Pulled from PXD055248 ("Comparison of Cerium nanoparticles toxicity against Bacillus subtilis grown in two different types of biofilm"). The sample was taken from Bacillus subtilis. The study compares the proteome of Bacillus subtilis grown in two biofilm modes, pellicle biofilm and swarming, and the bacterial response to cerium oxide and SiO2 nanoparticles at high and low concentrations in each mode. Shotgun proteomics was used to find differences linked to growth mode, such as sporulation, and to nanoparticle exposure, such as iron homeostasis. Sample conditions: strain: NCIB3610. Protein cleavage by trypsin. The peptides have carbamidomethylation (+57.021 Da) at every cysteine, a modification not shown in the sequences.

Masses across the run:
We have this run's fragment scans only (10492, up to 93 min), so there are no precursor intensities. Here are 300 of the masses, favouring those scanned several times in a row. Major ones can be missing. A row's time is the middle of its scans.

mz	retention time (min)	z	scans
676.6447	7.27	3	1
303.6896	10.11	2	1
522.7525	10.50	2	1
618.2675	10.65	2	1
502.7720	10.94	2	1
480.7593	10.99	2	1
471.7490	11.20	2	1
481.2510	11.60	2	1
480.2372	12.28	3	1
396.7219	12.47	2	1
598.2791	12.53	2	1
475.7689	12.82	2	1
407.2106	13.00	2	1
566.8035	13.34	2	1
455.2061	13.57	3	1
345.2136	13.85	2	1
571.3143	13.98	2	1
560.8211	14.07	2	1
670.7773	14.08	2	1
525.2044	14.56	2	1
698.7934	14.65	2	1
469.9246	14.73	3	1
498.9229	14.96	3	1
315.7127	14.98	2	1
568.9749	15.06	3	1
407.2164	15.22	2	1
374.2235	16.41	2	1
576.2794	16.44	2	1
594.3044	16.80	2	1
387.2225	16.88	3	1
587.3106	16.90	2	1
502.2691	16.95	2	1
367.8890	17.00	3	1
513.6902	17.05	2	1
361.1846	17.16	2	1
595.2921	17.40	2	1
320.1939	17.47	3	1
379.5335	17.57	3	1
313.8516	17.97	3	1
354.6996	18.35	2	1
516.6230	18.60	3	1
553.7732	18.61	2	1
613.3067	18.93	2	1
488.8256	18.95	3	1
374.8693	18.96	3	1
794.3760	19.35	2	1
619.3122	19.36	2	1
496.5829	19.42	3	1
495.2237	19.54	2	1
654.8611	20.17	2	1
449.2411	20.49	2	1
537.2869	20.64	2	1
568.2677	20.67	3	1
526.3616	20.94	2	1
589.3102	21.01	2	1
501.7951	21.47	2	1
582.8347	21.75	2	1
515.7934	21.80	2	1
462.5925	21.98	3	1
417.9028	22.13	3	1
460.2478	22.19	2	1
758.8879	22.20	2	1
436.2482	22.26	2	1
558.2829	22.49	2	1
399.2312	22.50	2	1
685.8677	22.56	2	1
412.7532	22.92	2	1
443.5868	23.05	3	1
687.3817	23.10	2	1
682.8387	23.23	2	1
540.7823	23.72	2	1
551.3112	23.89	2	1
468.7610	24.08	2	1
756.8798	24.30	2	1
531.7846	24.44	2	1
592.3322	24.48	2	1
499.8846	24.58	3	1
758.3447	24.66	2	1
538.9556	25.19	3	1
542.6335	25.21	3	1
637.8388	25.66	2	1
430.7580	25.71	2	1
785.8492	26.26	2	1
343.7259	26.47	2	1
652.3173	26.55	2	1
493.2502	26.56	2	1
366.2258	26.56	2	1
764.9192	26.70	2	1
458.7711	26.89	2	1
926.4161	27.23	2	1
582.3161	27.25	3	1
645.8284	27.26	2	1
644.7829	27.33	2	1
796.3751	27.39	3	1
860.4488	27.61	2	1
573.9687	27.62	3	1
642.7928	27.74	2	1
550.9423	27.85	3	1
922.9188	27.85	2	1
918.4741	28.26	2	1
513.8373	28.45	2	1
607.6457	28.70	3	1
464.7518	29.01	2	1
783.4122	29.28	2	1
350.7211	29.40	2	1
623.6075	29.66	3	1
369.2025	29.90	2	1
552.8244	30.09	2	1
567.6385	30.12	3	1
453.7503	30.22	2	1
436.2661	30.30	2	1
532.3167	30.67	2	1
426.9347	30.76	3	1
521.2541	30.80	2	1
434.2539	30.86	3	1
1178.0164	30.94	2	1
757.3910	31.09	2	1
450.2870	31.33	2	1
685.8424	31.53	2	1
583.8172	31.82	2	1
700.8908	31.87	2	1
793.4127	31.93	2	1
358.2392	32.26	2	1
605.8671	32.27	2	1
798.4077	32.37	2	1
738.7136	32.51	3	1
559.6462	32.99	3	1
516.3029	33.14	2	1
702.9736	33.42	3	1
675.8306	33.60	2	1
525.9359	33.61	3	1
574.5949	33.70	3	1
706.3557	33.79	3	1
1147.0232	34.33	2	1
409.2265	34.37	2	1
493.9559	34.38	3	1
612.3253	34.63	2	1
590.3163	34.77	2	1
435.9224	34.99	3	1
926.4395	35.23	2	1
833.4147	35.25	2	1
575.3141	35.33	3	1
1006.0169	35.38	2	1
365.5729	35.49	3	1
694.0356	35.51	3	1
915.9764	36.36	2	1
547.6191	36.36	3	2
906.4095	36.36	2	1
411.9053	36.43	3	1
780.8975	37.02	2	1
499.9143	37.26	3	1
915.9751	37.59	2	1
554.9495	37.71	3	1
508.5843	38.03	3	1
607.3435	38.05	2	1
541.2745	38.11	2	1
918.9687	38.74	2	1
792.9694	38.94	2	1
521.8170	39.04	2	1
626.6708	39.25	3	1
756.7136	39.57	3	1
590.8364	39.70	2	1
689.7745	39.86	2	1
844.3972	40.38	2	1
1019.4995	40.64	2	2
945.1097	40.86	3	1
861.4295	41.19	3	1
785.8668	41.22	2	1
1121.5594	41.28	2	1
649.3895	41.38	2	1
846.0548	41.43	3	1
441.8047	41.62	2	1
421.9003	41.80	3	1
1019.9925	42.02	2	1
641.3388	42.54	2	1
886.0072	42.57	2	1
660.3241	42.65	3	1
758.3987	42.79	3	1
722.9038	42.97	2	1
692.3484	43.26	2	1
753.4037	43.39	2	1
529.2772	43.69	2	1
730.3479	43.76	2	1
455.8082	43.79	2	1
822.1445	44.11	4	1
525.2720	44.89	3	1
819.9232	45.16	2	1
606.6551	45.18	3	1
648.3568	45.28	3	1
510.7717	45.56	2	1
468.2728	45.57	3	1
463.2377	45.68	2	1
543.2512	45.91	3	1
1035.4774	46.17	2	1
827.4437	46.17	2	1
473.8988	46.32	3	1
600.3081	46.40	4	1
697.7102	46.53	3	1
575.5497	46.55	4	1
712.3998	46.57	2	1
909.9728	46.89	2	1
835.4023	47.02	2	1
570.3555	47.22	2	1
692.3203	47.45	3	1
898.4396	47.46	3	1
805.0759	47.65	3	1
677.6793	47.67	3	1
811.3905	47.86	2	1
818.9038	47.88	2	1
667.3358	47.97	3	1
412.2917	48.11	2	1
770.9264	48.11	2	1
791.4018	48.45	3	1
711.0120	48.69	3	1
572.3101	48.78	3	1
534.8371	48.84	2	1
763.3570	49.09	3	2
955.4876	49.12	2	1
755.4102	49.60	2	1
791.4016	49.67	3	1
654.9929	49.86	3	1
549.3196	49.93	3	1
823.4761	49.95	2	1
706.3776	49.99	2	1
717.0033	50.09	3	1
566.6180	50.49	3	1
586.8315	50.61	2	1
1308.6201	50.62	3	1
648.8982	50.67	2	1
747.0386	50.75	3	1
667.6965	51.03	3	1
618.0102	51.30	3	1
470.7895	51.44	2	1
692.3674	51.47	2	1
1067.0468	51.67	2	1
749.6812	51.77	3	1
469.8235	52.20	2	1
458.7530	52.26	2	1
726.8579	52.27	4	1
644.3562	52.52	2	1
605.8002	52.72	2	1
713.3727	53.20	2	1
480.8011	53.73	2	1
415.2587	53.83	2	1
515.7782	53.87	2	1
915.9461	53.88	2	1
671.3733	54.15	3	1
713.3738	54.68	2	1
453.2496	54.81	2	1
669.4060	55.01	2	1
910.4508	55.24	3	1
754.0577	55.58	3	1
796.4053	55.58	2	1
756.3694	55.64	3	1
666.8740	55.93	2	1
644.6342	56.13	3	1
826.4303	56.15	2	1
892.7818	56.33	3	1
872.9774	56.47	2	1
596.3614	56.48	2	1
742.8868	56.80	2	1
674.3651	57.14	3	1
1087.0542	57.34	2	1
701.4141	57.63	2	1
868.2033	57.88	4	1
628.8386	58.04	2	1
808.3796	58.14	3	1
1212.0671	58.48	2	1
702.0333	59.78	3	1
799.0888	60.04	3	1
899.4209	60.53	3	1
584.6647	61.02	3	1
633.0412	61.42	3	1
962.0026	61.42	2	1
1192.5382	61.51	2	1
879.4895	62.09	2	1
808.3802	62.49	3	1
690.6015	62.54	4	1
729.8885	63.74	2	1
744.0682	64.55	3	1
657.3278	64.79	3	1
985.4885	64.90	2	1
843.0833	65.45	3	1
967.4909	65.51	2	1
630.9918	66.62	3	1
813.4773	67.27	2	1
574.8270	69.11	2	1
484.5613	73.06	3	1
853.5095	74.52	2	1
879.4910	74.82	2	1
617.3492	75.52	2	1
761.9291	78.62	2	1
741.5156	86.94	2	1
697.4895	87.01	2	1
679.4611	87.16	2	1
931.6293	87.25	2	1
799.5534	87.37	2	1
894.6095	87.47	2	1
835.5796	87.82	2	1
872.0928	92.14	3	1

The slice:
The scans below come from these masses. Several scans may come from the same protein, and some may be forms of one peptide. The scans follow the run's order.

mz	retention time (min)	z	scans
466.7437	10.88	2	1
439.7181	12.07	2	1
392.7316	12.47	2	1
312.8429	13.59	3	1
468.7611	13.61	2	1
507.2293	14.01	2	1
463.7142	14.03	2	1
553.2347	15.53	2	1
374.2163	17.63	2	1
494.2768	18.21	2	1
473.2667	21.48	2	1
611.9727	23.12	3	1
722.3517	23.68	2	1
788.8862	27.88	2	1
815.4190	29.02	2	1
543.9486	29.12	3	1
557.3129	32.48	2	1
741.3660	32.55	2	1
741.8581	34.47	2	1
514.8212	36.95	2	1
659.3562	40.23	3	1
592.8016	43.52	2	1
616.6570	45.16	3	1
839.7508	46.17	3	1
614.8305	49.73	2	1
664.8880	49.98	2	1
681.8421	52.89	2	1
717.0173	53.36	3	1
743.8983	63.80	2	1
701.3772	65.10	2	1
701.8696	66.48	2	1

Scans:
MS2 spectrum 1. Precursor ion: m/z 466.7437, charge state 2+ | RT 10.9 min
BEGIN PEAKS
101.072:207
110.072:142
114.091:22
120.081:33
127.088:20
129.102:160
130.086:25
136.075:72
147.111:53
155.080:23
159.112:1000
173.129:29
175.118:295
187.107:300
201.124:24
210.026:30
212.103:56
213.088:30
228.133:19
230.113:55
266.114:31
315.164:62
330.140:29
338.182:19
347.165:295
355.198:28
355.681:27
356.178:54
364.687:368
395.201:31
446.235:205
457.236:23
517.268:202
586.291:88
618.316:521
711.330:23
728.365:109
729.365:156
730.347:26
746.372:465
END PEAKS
Candidates, best first:
* SVQTAVGDR	99%
Marked peaks:
ion	m/z
Q immonium	101.072
a2	159.112
y1	175.118
b2	187.107
internal QT-H2O	212.103
internal VQ	228.133
internal QT	230.113
b3	315.164
y3-NH3	330.140
y3	347.165
y7-H2O^2+	364.687
y4	446.235
y5	517.268
y6	618.316
y7-H2O	728.365
y7	746.372

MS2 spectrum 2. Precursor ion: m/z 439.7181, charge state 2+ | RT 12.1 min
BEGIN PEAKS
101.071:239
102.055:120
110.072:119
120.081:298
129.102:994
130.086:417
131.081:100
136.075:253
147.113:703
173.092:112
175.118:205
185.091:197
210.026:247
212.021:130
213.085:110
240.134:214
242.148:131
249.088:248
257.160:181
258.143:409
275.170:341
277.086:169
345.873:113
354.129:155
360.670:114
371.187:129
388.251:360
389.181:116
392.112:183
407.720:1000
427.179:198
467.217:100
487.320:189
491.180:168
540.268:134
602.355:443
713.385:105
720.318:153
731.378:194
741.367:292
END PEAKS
Candidates, best first:
* M(ox)EDVLQK	99%
Marked peaks:
ion	m/z
Q immonium	101.071
E immonium	102.055
y1-H2O	129.102
y1-NH3	130.086
y1	147.113
b2-CH4SO	213.085
a2	249.088
y2-H2O	257.160
y2-NH3	258.143
y2	275.170
b2	277.086
y3	388.251
b3	392.112
prec-CH4SO^2+	407.720
b4-CH4SO	427.179
y4	487.320
b4	491.180
b5-CH4SO	540.268
y5	602.355
y6-H2O	713.385

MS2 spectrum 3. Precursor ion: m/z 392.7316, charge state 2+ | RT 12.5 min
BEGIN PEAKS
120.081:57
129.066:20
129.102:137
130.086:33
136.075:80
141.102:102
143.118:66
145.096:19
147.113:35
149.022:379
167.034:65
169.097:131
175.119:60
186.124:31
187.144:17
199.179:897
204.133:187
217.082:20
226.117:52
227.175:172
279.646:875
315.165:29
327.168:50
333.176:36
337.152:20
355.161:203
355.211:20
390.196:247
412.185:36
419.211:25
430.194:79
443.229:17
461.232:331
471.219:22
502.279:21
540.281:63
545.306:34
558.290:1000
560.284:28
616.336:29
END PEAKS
Candidates, best first:
* LIPAGEGK	99%
Marked peaks:
ion	m/z
internal AG	129.066
y1-H2O	129.102
y1-NH3	130.086
internal PA-CO	141.102
y1	147.113
internal PA	169.097
y2-H2O	186.124
a2	199.179
y2	204.133
internal PAG	226.117
b2	227.175
y6^2+	279.646
y3-H2O	315.165
y3	333.176
internal PAGE	355.161
y4	390.196
internal PAGEG	412.185
y5-H2O	443.229
y5	461.232
y6-H2O	540.281
y6	558.290

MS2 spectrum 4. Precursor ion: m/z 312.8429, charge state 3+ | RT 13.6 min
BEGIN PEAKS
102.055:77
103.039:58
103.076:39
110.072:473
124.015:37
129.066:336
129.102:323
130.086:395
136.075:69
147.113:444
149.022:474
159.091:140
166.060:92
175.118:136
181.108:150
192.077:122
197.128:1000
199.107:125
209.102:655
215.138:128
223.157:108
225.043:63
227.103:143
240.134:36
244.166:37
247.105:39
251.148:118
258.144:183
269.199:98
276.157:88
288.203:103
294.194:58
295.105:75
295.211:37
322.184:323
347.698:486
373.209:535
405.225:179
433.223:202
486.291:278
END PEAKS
Candidates, best first:
* EIAHIPEK	99%
Marked peaks:
ion	m/z
a1	102.055
H immonium	110.072
y1-H2O	129.102
y1-NH3	130.086
y1	147.113
internal AH-CO	181.108
internal PE-CO	199.107
internal AH	209.102
a2	215.138
internal HI-CO	223.157
internal PE	227.103
internal HI	251.148
y2-H2O	258.144
y2	276.157
b6-H2O^2+	322.184
y6^2+	347.698
y3	373.209
b4-H2O	433.223
y4	486.291

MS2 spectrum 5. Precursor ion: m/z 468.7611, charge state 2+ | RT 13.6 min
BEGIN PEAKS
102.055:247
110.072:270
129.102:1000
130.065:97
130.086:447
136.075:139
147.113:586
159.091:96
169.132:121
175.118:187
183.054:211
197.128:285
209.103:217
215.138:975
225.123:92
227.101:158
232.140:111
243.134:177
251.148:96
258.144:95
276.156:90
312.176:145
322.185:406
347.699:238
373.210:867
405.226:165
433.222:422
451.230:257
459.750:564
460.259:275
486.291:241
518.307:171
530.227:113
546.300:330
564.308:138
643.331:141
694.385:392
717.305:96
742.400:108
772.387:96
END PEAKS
The same neutral mass as scan 4, at another charge and at about the same time. Recurring here: scan 4's y1, y2, y3, y4 and y6^2+.
Candidates, best first:
* EIAHIPEK	99%
Marked peaks:
ion	m/z
a1	102.055
H immonium	110.072
y1-H2O	129.102
y1-NH3	130.086
y1	147.113
internal AH	209.103
a2	215.138
b2-H2O	225.123
internal PE	227.101
b2	243.134
internal HI	251.148
y2-H2O	258.144
y2	276.156
y5^2+	312.176
b6-H2O^2+	322.185
y6^2+	347.699
y3	373.210
b4-H2O	433.222
b4	451.230
prec-H2O^2+	459.750
y4	486.291
b5-H2O	546.300
b5	564.308
y6	694.385
b7-H2O	772.387

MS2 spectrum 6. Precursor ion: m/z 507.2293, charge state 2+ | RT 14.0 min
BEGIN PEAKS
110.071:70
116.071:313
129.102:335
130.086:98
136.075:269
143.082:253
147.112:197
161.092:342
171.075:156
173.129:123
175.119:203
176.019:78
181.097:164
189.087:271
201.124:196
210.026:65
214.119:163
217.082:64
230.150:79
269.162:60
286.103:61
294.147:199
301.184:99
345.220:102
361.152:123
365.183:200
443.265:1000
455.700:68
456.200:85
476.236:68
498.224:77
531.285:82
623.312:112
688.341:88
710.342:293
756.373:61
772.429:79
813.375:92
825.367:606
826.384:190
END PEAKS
Candidates, best first:
* STDSDYGLR	99%
Marked peaks:
ion	m/z
Y immonium	136.075
a2	161.092
b2-H2O	171.075
y1	175.119
b2	189.087
b3-H2O	286.103
y3	345.220
prec-H2O^2+	498.224
y5	623.312
y6	710.342
y7	825.367

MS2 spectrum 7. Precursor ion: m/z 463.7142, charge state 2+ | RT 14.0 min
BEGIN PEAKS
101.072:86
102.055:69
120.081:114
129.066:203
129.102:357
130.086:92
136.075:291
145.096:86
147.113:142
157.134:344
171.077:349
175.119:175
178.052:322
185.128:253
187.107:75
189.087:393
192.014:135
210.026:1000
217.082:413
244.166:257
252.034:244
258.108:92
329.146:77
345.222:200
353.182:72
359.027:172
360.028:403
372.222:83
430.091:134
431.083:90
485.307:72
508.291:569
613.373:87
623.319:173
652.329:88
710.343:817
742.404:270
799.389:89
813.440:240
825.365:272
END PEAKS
Against scan 6, the neutral mass is about 87.03 Da lighter. Recurring here: that scan's y1, y3, y5, y6 and y7.
Candidates, best first:
* TDSDYGLR	99%
Marked peaks:
ion	m/z
Y immonium	136.075
y1	175.119
a2	189.087
b2	217.082
y3	345.222
y4	508.291
y5	623.319
y6	710.343
y7	825.365

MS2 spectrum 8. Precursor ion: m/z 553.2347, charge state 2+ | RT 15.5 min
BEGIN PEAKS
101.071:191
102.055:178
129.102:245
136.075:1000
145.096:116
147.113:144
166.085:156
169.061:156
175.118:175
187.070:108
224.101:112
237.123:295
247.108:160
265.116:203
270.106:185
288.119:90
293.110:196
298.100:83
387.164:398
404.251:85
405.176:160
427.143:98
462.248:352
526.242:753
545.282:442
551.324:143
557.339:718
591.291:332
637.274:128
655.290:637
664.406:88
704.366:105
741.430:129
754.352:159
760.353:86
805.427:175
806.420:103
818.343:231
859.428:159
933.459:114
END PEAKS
Candidates, best first:
* EGTYEGM(ox)FR	99%
Marked peaks:
ion	m/z
a1	102.055
Y immonium	136.075
b2-H2O	169.061
y1	175.118
b2	187.070
b3-H2O	270.106
b3	288.119
y4	526.242
y5-H2O	637.274
y5	655.290
y6-CH4SO	754.352
y6	818.343

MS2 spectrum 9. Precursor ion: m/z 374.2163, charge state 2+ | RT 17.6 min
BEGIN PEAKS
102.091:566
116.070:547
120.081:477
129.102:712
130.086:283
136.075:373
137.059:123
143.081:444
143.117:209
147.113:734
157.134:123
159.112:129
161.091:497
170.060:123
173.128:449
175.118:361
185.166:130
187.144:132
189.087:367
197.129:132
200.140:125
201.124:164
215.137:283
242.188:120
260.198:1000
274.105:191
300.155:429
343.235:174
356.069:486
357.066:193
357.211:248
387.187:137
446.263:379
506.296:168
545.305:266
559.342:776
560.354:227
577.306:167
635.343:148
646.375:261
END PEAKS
Candidates, best first:
* TSVEALK	60%
Marked peaks:
ion	m/z
y1-H2O	129.102
y1-NH3	130.086
y1	147.113
a2	161.091
b2	189.087
y2-H2O	242.188
y2	260.198
internal VEA	300.155
internal SVEA	387.187
y5	559.342
y6	646.375

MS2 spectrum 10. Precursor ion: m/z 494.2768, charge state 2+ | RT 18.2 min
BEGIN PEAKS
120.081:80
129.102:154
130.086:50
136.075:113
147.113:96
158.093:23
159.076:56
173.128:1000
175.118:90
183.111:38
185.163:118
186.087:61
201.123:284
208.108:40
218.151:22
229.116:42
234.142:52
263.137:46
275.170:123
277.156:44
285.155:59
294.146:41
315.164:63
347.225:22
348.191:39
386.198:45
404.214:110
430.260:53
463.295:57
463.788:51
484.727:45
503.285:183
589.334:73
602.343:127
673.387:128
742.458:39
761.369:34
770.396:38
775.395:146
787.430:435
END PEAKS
Candidates, best first:
* SINAVVEGAK	99%
Marked peaks:
ion	m/z
y1-H2O	129.102
y1-NH3	130.086
y1	147.113
internal NA-CO	158.093
a2	173.128
b2-H2O	183.111
internal NA	186.087
b2	201.123
y2	218.151
internal VE	229.116
y3	275.170
internal NAV	285.155
b3	315.164
b4	386.198
y4	404.214
y5	503.285
y6	602.343
y7	673.387
b8	770.396
y8	787.430

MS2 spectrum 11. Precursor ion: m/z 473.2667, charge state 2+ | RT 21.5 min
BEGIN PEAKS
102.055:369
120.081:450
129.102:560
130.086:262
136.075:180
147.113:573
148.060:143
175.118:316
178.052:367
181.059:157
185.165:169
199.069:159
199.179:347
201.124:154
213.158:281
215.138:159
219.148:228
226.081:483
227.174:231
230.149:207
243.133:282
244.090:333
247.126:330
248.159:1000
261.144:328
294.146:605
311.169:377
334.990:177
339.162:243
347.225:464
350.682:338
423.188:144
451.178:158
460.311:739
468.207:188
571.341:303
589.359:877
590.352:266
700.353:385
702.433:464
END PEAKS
Candidates, best first:
* ENIELVTK	99%
Marked peaks:
ion	m/z
a1	102.055
y1-H2O	129.102
y1-NH3	130.086
y1	147.113
internal LV-CO	185.165
internal VT	201.124
internal LV	213.158
internal IE-CO	215.138
b2-H2O	226.081
y2-H2O	230.149
internal IE	243.133
b2	244.090
y2	248.159
b3-H2O	339.162
y3	347.225
y4	460.311
b4-H2O	468.207
y5-H2O	571.341
y5	589.359
y6	702.433

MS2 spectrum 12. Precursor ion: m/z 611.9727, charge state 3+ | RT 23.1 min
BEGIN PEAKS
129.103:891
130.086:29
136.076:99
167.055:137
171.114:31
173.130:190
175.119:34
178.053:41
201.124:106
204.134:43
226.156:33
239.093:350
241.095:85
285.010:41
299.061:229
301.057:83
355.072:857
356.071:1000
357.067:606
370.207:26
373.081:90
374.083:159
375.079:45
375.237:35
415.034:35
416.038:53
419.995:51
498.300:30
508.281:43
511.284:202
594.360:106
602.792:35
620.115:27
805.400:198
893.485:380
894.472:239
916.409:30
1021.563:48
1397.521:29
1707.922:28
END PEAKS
Candidates, best first:
* KPVQSM(ox)NDIDDSIISR	90%
Marked peaks:
ion	m/z
y1	175.119
b2	226.156
y3	375.237
y7	805.400
b8	916.409

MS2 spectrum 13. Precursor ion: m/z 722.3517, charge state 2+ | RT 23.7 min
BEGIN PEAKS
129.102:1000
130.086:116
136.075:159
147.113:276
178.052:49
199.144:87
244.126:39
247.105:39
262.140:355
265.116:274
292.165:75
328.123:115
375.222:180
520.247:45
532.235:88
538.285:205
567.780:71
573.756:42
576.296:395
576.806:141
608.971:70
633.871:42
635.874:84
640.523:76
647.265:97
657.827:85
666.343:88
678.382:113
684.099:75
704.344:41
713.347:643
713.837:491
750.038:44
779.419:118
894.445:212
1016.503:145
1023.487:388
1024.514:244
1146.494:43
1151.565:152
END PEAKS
Candidates, best first:
* EYKEDLQYLDK	99%
Marked peaks:
ion	m/z
y1-H2O	129.102
y1-NH3	130.086
Y immonium	136.075
y1	147.113
y2-H2O	244.126
y2	262.140
a2	265.116
internal YK	292.165
y3	375.222
b4-H2O	532.235
y4	538.285
y9-NH3^2+	567.780
y9^2+	576.296
b5-H2O	647.265
y10^2+	657.827
y5	666.343
prec-H2O^2+	713.347
prec-NH3^2+	713.837
y6	779.419
y7	894.445
y8	1023.487
y9	1151.565

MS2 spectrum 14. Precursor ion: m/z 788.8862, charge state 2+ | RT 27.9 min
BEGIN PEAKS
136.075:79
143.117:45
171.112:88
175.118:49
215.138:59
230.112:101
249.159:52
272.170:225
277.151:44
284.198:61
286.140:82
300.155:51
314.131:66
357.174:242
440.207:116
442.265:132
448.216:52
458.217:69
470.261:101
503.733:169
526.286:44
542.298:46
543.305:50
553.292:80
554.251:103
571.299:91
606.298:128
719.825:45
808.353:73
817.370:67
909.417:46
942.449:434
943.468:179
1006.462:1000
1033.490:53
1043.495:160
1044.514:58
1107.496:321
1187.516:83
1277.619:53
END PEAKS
Candidates, best first:
* ADLGLTPTSDGNM(ox)IR	99%
Marked peaks:
ion	m/z
internal LG-CO	143.117
internal LG	171.112
y1	175.118
internal LT	215.138
internal DLG	286.140
b3	300.155
b4	357.174
a5	442.265
b5	470.261
y9^2+	503.733
y5-CH4SO	542.298
b6-H2O	553.292
y10^2+	554.251
b6	571.299
y5	606.298
y7	808.353
y8	909.417
y9	1006.462
y10	1107.496
y12	1277.619

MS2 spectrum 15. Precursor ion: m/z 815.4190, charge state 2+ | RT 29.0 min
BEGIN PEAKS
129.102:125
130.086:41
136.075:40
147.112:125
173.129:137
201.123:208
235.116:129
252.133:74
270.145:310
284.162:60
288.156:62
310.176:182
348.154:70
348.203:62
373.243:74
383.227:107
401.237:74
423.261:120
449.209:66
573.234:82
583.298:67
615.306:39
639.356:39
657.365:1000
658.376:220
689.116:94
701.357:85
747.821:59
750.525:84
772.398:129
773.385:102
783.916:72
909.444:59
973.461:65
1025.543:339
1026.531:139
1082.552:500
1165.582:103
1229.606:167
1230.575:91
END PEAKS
Candidates, best first:
* VTSLM(ox)GPGVDPHLYK	99%
Marked peaks:
ion	m/z
y1-H2O	129.102
y1-NH3	130.086
Y immonium	136.075
y1	147.112
a2	173.129
b2	201.123
internal PH	235.116
b3-H2O	270.145
b3	288.156
y2	310.176
internal PHL	348.203
a4	373.243
b4-H2O	383.227
b4	401.237
y3	423.261
internal TSLM(ox)	449.209
y11^2+	615.306
y5	657.365
y6	772.398
b10	973.461
y9	1025.543
y10	1082.552
y11	1229.606

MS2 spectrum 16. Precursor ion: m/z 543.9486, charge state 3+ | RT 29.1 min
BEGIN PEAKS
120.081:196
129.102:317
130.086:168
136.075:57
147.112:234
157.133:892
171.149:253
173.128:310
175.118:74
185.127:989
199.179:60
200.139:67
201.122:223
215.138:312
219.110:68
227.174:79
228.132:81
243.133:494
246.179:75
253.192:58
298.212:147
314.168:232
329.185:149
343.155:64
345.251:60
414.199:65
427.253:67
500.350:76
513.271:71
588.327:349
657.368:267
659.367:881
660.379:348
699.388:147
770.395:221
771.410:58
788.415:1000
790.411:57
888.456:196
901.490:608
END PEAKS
Same neutral mass as scan 15, in a different charge state and at about the same time. Recurring here: that scan's b2, y1 and y5.
Candidates, best first:
* VTSLM(ox)GPGVDPHLYK	90%
Marked peaks:
ion	m/z
y1-H2O	129.102
y1-NH3	130.086
Y immonium	136.075
y1	147.112
a2	173.128
b2	201.122
y5^2+	329.185
y9^2+	513.271
y5	657.368
Further peaks fit a co-eluting peptide: ALIEAGADVVK [z=2] - b2 185.127, y2 246.179, b3 298.212, b4 427.253, y7 659.367, y8 788.415, y9 901.490

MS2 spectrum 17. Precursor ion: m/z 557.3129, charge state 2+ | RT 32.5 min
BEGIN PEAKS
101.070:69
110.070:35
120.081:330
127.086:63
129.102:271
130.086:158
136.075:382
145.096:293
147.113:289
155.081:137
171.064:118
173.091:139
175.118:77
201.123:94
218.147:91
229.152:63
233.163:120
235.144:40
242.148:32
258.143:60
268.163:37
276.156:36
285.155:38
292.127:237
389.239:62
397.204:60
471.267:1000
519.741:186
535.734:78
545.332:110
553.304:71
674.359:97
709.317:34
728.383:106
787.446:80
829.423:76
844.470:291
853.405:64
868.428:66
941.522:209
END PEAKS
Candidates, best first:
* TAPGLEGVLEK	99%
Marked peaks:
ion	m/z
y1-H2O	129.102
y1-NH3	130.086
a2	145.096
y1	147.113
b2-H2O	155.081
b2	173.091
a3	242.148
y2-H2O	258.143
internal PGL	268.163
y2	276.156
y3	389.239
internal PGLE	397.204
y9^2+	471.267
y5	545.332
y6	674.359
y7	787.446
y8	844.470
y9	941.522

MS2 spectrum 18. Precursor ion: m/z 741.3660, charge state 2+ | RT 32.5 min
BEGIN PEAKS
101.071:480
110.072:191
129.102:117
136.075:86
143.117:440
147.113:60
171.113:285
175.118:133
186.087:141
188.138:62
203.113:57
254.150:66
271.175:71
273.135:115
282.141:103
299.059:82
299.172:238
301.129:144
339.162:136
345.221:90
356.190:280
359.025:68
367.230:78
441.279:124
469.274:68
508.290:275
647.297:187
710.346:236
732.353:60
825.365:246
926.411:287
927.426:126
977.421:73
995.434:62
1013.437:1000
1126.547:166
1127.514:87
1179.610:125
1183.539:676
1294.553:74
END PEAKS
Against scan 6, this peptide measures about 468.27 Da heavier. Recurring here: that scan's y1, y3, y6 and y7.
Candidates, best first:
* GLQGLSTDSDYGLR	99%
Marked peaks:
ion	m/z
Q immonium	101.071
Y immonium	136.075
a2	143.117
b2	171.113
y1	175.118
internal QG	186.087
a3	271.175
b3-NH3	282.141
b3	299.172
b4-NH3	339.162
y3	345.221
b4	356.190
a5	441.279
b5	469.274
y4	508.290
y12-H2O^2+	647.297
y6	710.346
prec-H2O^2+	732.353
y7	825.365
y8	926.411
y9-H2O	995.434
y9	1013.437
y10	1126.547
y11	1183.539

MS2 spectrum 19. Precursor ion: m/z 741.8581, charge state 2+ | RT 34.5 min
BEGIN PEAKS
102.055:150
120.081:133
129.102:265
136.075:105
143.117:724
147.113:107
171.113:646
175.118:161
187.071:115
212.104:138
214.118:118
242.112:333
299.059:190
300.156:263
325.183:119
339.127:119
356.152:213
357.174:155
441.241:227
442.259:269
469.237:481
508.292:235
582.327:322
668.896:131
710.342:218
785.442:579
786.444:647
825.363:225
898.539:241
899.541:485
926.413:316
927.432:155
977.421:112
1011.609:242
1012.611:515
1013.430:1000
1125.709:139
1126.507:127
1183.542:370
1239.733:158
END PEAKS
Against scan 18, this peptide measures about 0.98 Da heavier. The peaks in common include scan 18's b2, y1, y4, y6, y7, y8, y9 and y11. Shifted by that mass: scan 18's b3 to 300.156, b4 to 357.174.
Candidates, best first:
* GLQ(deam)GLSTDSDYGLR	99%
Marked peaks:
ion	m/z
Y immonium	136.075
a2	143.117
b2	171.113
y1	175.118
b3	300.156
b4	357.174
y4	508.292
y6	710.342
y7	825.363
y8	926.413
y9	1013.430
y10	1126.507
y11	1183.542

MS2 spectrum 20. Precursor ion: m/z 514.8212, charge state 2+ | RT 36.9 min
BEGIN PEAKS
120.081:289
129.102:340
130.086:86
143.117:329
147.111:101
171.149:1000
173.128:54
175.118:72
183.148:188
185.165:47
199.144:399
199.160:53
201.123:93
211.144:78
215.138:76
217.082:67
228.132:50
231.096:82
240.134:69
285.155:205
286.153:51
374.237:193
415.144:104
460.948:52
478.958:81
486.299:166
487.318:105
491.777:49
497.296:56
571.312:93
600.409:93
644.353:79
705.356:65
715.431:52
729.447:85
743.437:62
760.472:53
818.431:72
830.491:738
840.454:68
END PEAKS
Candidates, best first:
* VVTEIINLK	99%
Marked peaks:
ion	m/z
y1-H2O	129.102
y1-NH3	130.086
y1	147.111
a2	171.149
internal VT-CO	173.128
b2	199.144
internal VT	201.123
internal IN	228.132
internal TE	231.096
y3	374.237
y4	487.318
y5	600.409
y6	729.447
y7	830.491

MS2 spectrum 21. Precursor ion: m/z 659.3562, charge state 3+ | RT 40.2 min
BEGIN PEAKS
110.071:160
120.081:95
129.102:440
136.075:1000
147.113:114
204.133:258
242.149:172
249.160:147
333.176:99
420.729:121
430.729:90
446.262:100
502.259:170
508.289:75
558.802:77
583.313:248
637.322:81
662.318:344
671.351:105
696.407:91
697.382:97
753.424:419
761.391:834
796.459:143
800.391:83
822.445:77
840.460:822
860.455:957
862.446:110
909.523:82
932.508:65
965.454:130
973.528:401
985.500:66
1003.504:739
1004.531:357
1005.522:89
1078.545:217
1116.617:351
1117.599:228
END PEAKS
Candidates, best first:
* KLM(ox)SADVVLYSGLHLEGK	99%
Marked peaks:
ion	m/z
H immonium	110.071
y1-H2O	129.102
Y immonium	136.075
y1	147.113
y2	204.133
y3	333.176
y8^2+	420.729
b8^2+	430.729
y4	446.262
y9^2+	502.259
y10^2+	558.802
y5	583.313
b6	662.318
y6	696.407
b13^2+	697.382
y7	753.424
b7	761.391
b8-CH4SO	796.459
b15^2+	822.445
y8	840.460
b8	860.455
b9	973.528
y9-H2O	985.500
y9	1003.504
y10	1116.617

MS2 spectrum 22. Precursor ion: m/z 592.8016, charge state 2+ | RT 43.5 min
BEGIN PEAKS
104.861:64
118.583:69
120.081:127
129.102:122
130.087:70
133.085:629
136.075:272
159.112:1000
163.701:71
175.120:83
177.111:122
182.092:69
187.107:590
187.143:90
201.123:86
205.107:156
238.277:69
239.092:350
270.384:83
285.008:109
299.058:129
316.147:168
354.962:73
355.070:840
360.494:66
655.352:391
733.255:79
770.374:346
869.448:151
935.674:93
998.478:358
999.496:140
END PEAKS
Candidates, best first:
* SVEVDYLFGR	99%
Marked peaks:
ion	m/z
F immonium	120.081
Y immonium	136.075
a2	159.112
y1	175.120
b2	187.107
b3	316.147
y5	655.352
y6	770.374
y7	869.448
y8	998.478

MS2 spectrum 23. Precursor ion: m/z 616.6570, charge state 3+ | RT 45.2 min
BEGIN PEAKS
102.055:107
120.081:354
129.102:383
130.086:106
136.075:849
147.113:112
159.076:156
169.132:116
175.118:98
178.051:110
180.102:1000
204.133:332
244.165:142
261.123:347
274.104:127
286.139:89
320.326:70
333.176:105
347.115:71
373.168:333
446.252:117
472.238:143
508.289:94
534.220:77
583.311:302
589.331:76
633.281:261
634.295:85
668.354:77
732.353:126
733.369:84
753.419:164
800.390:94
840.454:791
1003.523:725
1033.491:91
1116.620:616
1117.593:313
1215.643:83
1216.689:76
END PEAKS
Against scan 21, this peptide measures about 128.10 Da lighter. Shared peaks include that scan's y2, y3, y4, y5, y7, y8, y9 and y10. Moved by the same mass: that scan's b6 to 534.220 (b5 here), b7 to 633.281 (b6 here), b8 to 732.353 (b7 here).
Candidates, best first:
* LM(ox)SADVVLYSGLHLEGK	99%
Marked peaks:
ion	m/z
E immonium	102.055
y1-H2O	129.102
y1-NH3	130.086
Y immonium	136.075
y1	147.113
internal SA	159.076
y2	204.133
b2	261.123
internal ADV	286.139
y3	333.176
internal SADV	373.168
y4	446.252
b5	534.220
y5	583.311
b6	633.281
b7-CH4SO	668.354
b7	732.353
y7	753.419
y8	840.454
y9	1003.523
y10	1116.620
y11	1215.643

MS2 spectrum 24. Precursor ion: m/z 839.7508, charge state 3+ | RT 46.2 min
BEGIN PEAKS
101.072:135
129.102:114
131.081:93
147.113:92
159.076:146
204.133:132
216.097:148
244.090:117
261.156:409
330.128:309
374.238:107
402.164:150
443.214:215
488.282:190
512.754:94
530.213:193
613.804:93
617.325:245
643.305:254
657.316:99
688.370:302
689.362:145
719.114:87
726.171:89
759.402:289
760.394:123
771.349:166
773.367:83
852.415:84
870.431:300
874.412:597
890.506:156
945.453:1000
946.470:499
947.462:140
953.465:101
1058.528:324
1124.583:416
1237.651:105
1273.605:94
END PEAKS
Candidates, best first:
* SADQQLQVTATTSQIADAAENIGGK	99%
Marked peaks:
ion	m/z
Q immonium	101.072
y1-H2O	129.102
y3^2+	131.081
y1	147.113
b2	159.076
y2	204.133
internal SQ	216.097
internal DQ	244.090
y3	261.156
y4	374.238
b4	402.164
y5	488.282
b5	530.213
y6	617.325
b6	643.305
y7	688.370
y8	759.402
b7	771.349
b8-H2O	852.415
b8	870.431
y9	874.412
y10	945.453
b9-H2O	953.465
y11	1058.528

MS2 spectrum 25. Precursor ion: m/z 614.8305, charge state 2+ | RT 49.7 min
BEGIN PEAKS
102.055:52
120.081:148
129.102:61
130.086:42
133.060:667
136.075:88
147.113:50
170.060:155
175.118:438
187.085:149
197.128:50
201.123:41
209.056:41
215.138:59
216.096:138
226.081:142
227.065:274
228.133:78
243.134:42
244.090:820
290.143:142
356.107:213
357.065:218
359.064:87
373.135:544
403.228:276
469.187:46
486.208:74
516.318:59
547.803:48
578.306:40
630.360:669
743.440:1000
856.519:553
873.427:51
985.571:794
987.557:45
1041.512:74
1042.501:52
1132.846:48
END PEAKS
Candidates, best first:
* DQELLNILDR	99%
Marked peaks:
ion	m/z
E immonium	102.055
y1	175.118
internal EL-CO	215.138
a2	216.096
b2-H2O	226.081
b2-NH3	227.065
internal LN	228.133
internal EL	243.134
b2	244.090
y2	290.143
b3-NH3	356.107
b3	373.135
y3	403.228
b4-NH3	469.187
y4	516.318
y5	630.360
y6	743.440
y7	856.519
y8	985.571

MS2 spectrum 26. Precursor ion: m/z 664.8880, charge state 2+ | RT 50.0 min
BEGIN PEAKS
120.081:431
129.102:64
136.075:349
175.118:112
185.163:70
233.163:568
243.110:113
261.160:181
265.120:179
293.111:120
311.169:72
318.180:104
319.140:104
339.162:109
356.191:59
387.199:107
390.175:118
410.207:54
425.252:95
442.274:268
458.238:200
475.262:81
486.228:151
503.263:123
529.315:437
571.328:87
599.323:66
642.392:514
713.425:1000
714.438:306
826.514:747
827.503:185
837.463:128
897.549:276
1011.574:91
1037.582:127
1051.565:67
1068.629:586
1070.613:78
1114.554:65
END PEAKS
Candidates, best first:
* LFGNALALSPGLR	99%
Marked peaks:
ion	m/z
F immonium	120.081
y1	175.118
a2	233.163
internal GNA	243.110
b2	261.160
b3	318.180
internal FGN	319.140
internal GNAL	356.191
internal FGNA	390.175
y4-NH3	425.252
y4	442.274
a5	475.262
b5-NH3	486.228
b5	503.263
y5	529.315
b6-NH3	599.323
y6	642.392
y7	713.425
y8	826.514
y9	897.549

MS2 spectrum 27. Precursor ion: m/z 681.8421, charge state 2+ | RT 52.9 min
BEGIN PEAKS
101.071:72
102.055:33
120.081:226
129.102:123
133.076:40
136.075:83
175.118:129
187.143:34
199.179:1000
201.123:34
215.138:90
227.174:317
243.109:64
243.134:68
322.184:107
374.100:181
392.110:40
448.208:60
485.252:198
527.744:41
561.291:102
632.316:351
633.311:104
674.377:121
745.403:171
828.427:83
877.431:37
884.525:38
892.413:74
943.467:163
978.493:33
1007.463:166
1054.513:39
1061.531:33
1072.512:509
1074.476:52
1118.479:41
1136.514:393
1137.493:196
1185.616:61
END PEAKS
Candidates, best first:
* LIEDM(ox)IFYFR	99%
Marked peaks:
ion	m/z
E immonium	102.055
F immonium	120.081
Y immonium	136.075
y1	175.118
a2	199.179
internal IE-CO	215.138
b2	227.174
internal IE	243.134
y2	322.184
internal EDM(ox)-H2O	374.100
internal EDM(ox)	392.110
y3	485.252
y4	632.316
y5	745.403
y7-CH4SO	943.467
y7	1007.463
y8-CH4SO	1072.512
y8-H2O	1118.479
y8	1136.514

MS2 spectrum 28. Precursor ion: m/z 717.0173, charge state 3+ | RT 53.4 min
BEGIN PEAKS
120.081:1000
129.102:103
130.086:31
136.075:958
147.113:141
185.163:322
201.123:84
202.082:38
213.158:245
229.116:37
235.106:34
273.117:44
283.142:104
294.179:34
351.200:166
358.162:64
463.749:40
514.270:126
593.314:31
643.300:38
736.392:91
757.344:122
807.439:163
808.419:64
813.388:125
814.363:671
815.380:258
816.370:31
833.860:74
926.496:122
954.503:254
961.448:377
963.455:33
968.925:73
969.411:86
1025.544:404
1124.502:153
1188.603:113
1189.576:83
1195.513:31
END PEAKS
Candidates, best first:
* VLVTAHDAFAYFGNEYGFK	99%
Marked peaks:
ion	m/z
F immonium	120.081
y1-H2O	129.102
y1-NH3	130.086
Y immonium	136.075
y1	147.113
a2	185.163
internal VT	201.123
b2	213.158
internal AY	235.106
y2	294.179
y3	351.200
y4	514.270
y5	643.300
b7	736.392
y6	757.344
b8	807.439
y7	814.363
b9	954.503
y8	961.448
b10	1025.544
y9	1124.502
b11	1188.603

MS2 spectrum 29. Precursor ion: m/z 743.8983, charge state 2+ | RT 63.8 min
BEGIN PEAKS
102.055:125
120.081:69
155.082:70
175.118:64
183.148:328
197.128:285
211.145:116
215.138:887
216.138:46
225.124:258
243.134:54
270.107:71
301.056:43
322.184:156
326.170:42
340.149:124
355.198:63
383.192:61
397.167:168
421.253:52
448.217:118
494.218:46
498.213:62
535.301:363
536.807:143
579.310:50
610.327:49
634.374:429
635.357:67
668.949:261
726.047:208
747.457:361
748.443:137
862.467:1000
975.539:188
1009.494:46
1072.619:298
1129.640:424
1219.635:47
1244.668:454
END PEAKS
Candidates, best first:
* EIDGPIDIVNVFR	99%
Marked peaks:
ion	m/z
a1	102.055
F immonium	120.081
internal GP	155.082
y1	175.118
internal PI-CO	183.148
internal PI	211.145
a2	215.138
b2-H2O	225.124
b2	243.134
internal DGP	270.107
y2	322.184
internal PID	326.170
b3-H2O	340.149
internal IDGP	383.192
b4-H2O	397.167
y3	421.253
b5-H2O	494.218
y4	535.301
y9^2+	536.807
y5	634.374
y6	747.457
y7	862.467
y9	1072.619
y10	1129.640
y11	1244.668

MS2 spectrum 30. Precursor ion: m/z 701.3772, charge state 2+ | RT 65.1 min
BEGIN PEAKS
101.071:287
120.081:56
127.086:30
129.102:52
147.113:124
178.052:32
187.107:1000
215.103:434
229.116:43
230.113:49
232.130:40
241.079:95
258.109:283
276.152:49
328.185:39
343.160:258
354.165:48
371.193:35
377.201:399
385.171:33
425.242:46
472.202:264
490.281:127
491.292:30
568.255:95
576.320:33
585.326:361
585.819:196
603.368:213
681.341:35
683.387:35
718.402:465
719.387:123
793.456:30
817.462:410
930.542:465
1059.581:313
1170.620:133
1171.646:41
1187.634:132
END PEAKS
Candidates, best first:
* DVQELVDLLTEK	99%
Marked peaks:
ion	m/z
Q immonium	101.071
y1-H2O	129.102
y1	147.113
a2	187.107
b2	215.103
internal DL	229.116
internal QE-CO	230.113
internal QE	258.109
y2	276.152
internal LVD	328.185
b3	343.160
internal QEL	371.193
y3	377.201
b4	472.202
y4	490.281
b5-NH3	568.255
y10-H2O^2+	585.326
y10-NH3^2+	585.819
y5	603.368
y6	718.402
y7	817.462
y8	930.542
y9	1059.581
y10-NH3	1170.620
y10	1187.634

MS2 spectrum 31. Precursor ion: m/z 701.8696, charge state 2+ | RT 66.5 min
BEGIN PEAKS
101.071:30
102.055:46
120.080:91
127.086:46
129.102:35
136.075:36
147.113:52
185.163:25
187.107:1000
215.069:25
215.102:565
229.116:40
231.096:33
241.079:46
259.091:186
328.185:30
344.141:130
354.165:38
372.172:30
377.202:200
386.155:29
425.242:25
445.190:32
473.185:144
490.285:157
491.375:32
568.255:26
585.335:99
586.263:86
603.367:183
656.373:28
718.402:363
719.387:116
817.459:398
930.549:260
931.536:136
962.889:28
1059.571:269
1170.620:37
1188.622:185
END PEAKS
Compared with scan 30, the neutral mass is about 0.98 Da heavier. The peaks in common include scan 30's y1, y3, y4, y5, y6, y7, y8 and y9. Shifted by that mass: that scan's b3 to 344.141, b4 to 473.185, y10 to 1188.622.
Candidates, best first:
* DVQ(deam)ELVDLLTEK	99%
Marked peaks:
ion	m/z
E immonium	102.055
y1-H2O	129.102
y1	147.113
a2	187.107
b2	215.102
internal VQ(deam)	229.116
internal TE	231.096
internal Q(deam)E-H2O	241.079
internal Q(deam)E	259.091
internal LVD	328.185
b3	344.141
internal Q(deam)EL-H2O	354.165
internal Q(deam)EL	372.172
y3	377.202
a4	445.190
b4	473.185
y4	490.285
b5-H2O	568.255
b5	586.263
y5	603.367
y6	718.402
y7	817.459
y8	930.549
y9	1059.571
y10-H2O	1170.620
y10	1188.622

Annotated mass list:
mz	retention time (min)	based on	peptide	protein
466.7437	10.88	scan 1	SVQTAVGDR	glmM
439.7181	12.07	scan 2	M(ox)EDVLQK	mntA
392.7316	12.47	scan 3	LIPAGEGK	mntA
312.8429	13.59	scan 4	EIAHIPEK	mntA
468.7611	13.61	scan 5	EIAHIPEK	mntA
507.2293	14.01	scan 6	STDSDYGLR	mntA
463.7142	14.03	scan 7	TDSDYGLR	mntA
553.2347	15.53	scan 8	EGTYEGM(ox)FR	mntA
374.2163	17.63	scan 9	TSVEALK (uncertain)	-
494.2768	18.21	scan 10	SINAVVEGAK	mntA
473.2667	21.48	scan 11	ENIELVTK	ycsN
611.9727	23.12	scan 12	KPVQSM(ox)NDIDDSIISR	yhcQ
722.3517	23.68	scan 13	EYKEDLQYLDK	mntA
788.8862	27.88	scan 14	ADLGLTPTSDGNM(ox)IR	frr
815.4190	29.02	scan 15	VTSLM(ox)GPGVDPHLYK	mntA
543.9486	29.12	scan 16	VTSLM(ox)GPGVDPHLYK	mntA
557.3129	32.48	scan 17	TAPGLEGVLEK	dnaX
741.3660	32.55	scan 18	GLQGLSTDSDYGLR	mntA
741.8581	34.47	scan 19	GLQ(deam)GLSTDSDYGLR	mntA
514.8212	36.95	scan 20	VVTEIINLK	fbp
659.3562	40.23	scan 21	KLM(ox)SADVVLYSGLHLEGK	mntA
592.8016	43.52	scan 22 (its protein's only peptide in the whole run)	SVEVDYLFGR	yrvD (rests on one peptide)
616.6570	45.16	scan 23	LM(ox)SADVVLYSGLHLEGK	mntA
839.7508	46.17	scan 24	SADQQLQVTATTSQIADAAENIGGK	mntA
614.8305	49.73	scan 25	DQELLNILDR	yhcQ
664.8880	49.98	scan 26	LFGNALALSPGLR	ycsN
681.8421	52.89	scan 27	LIEDM(ox)IFYFR	dnaX
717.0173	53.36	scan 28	VLVTAHDAFAYFGNEYGFK	mntA
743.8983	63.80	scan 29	EIDGPIDIVNVFR	yneT
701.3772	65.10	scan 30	DVQELVDLLTEK	mntA
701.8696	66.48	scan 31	DVQ(deam)ELVDLLTEK	mntA

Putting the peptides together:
- Scans 2, 3, 4, 5, 6, 7, 8, 10, 13, 15, 16, 18, 19, 21, 23, 24, 28, 30 and 31: 15 peptides of Manganese-binding lipoprotein MntA (mntA, O34385). These scans cover residues 27-51, 55-69, 77-101, 120-127, 168-178, 183-190, 193-211, 214-239, 254-263 and 287-295 of its 306 residues.
- Scans 11 and 26: 2 peptides of Uncharacterized oxidoreductase YcsN (ycsN, P42972). These scans cover residues 61-81 of its 300 residues.
- Scans 12 and 25: 2 peptides of Spore coat protein F-like protein YhcQ (yhcQ, P54601). These scans cover residues 55-64 and 112-127 of its 217 residues.
- Scans 17 and 27: 2 peptides of DNA polymerase III subunit tau (dnaX, P09122). These scans cover residues 281-290 and 297-307 of its 563 residues.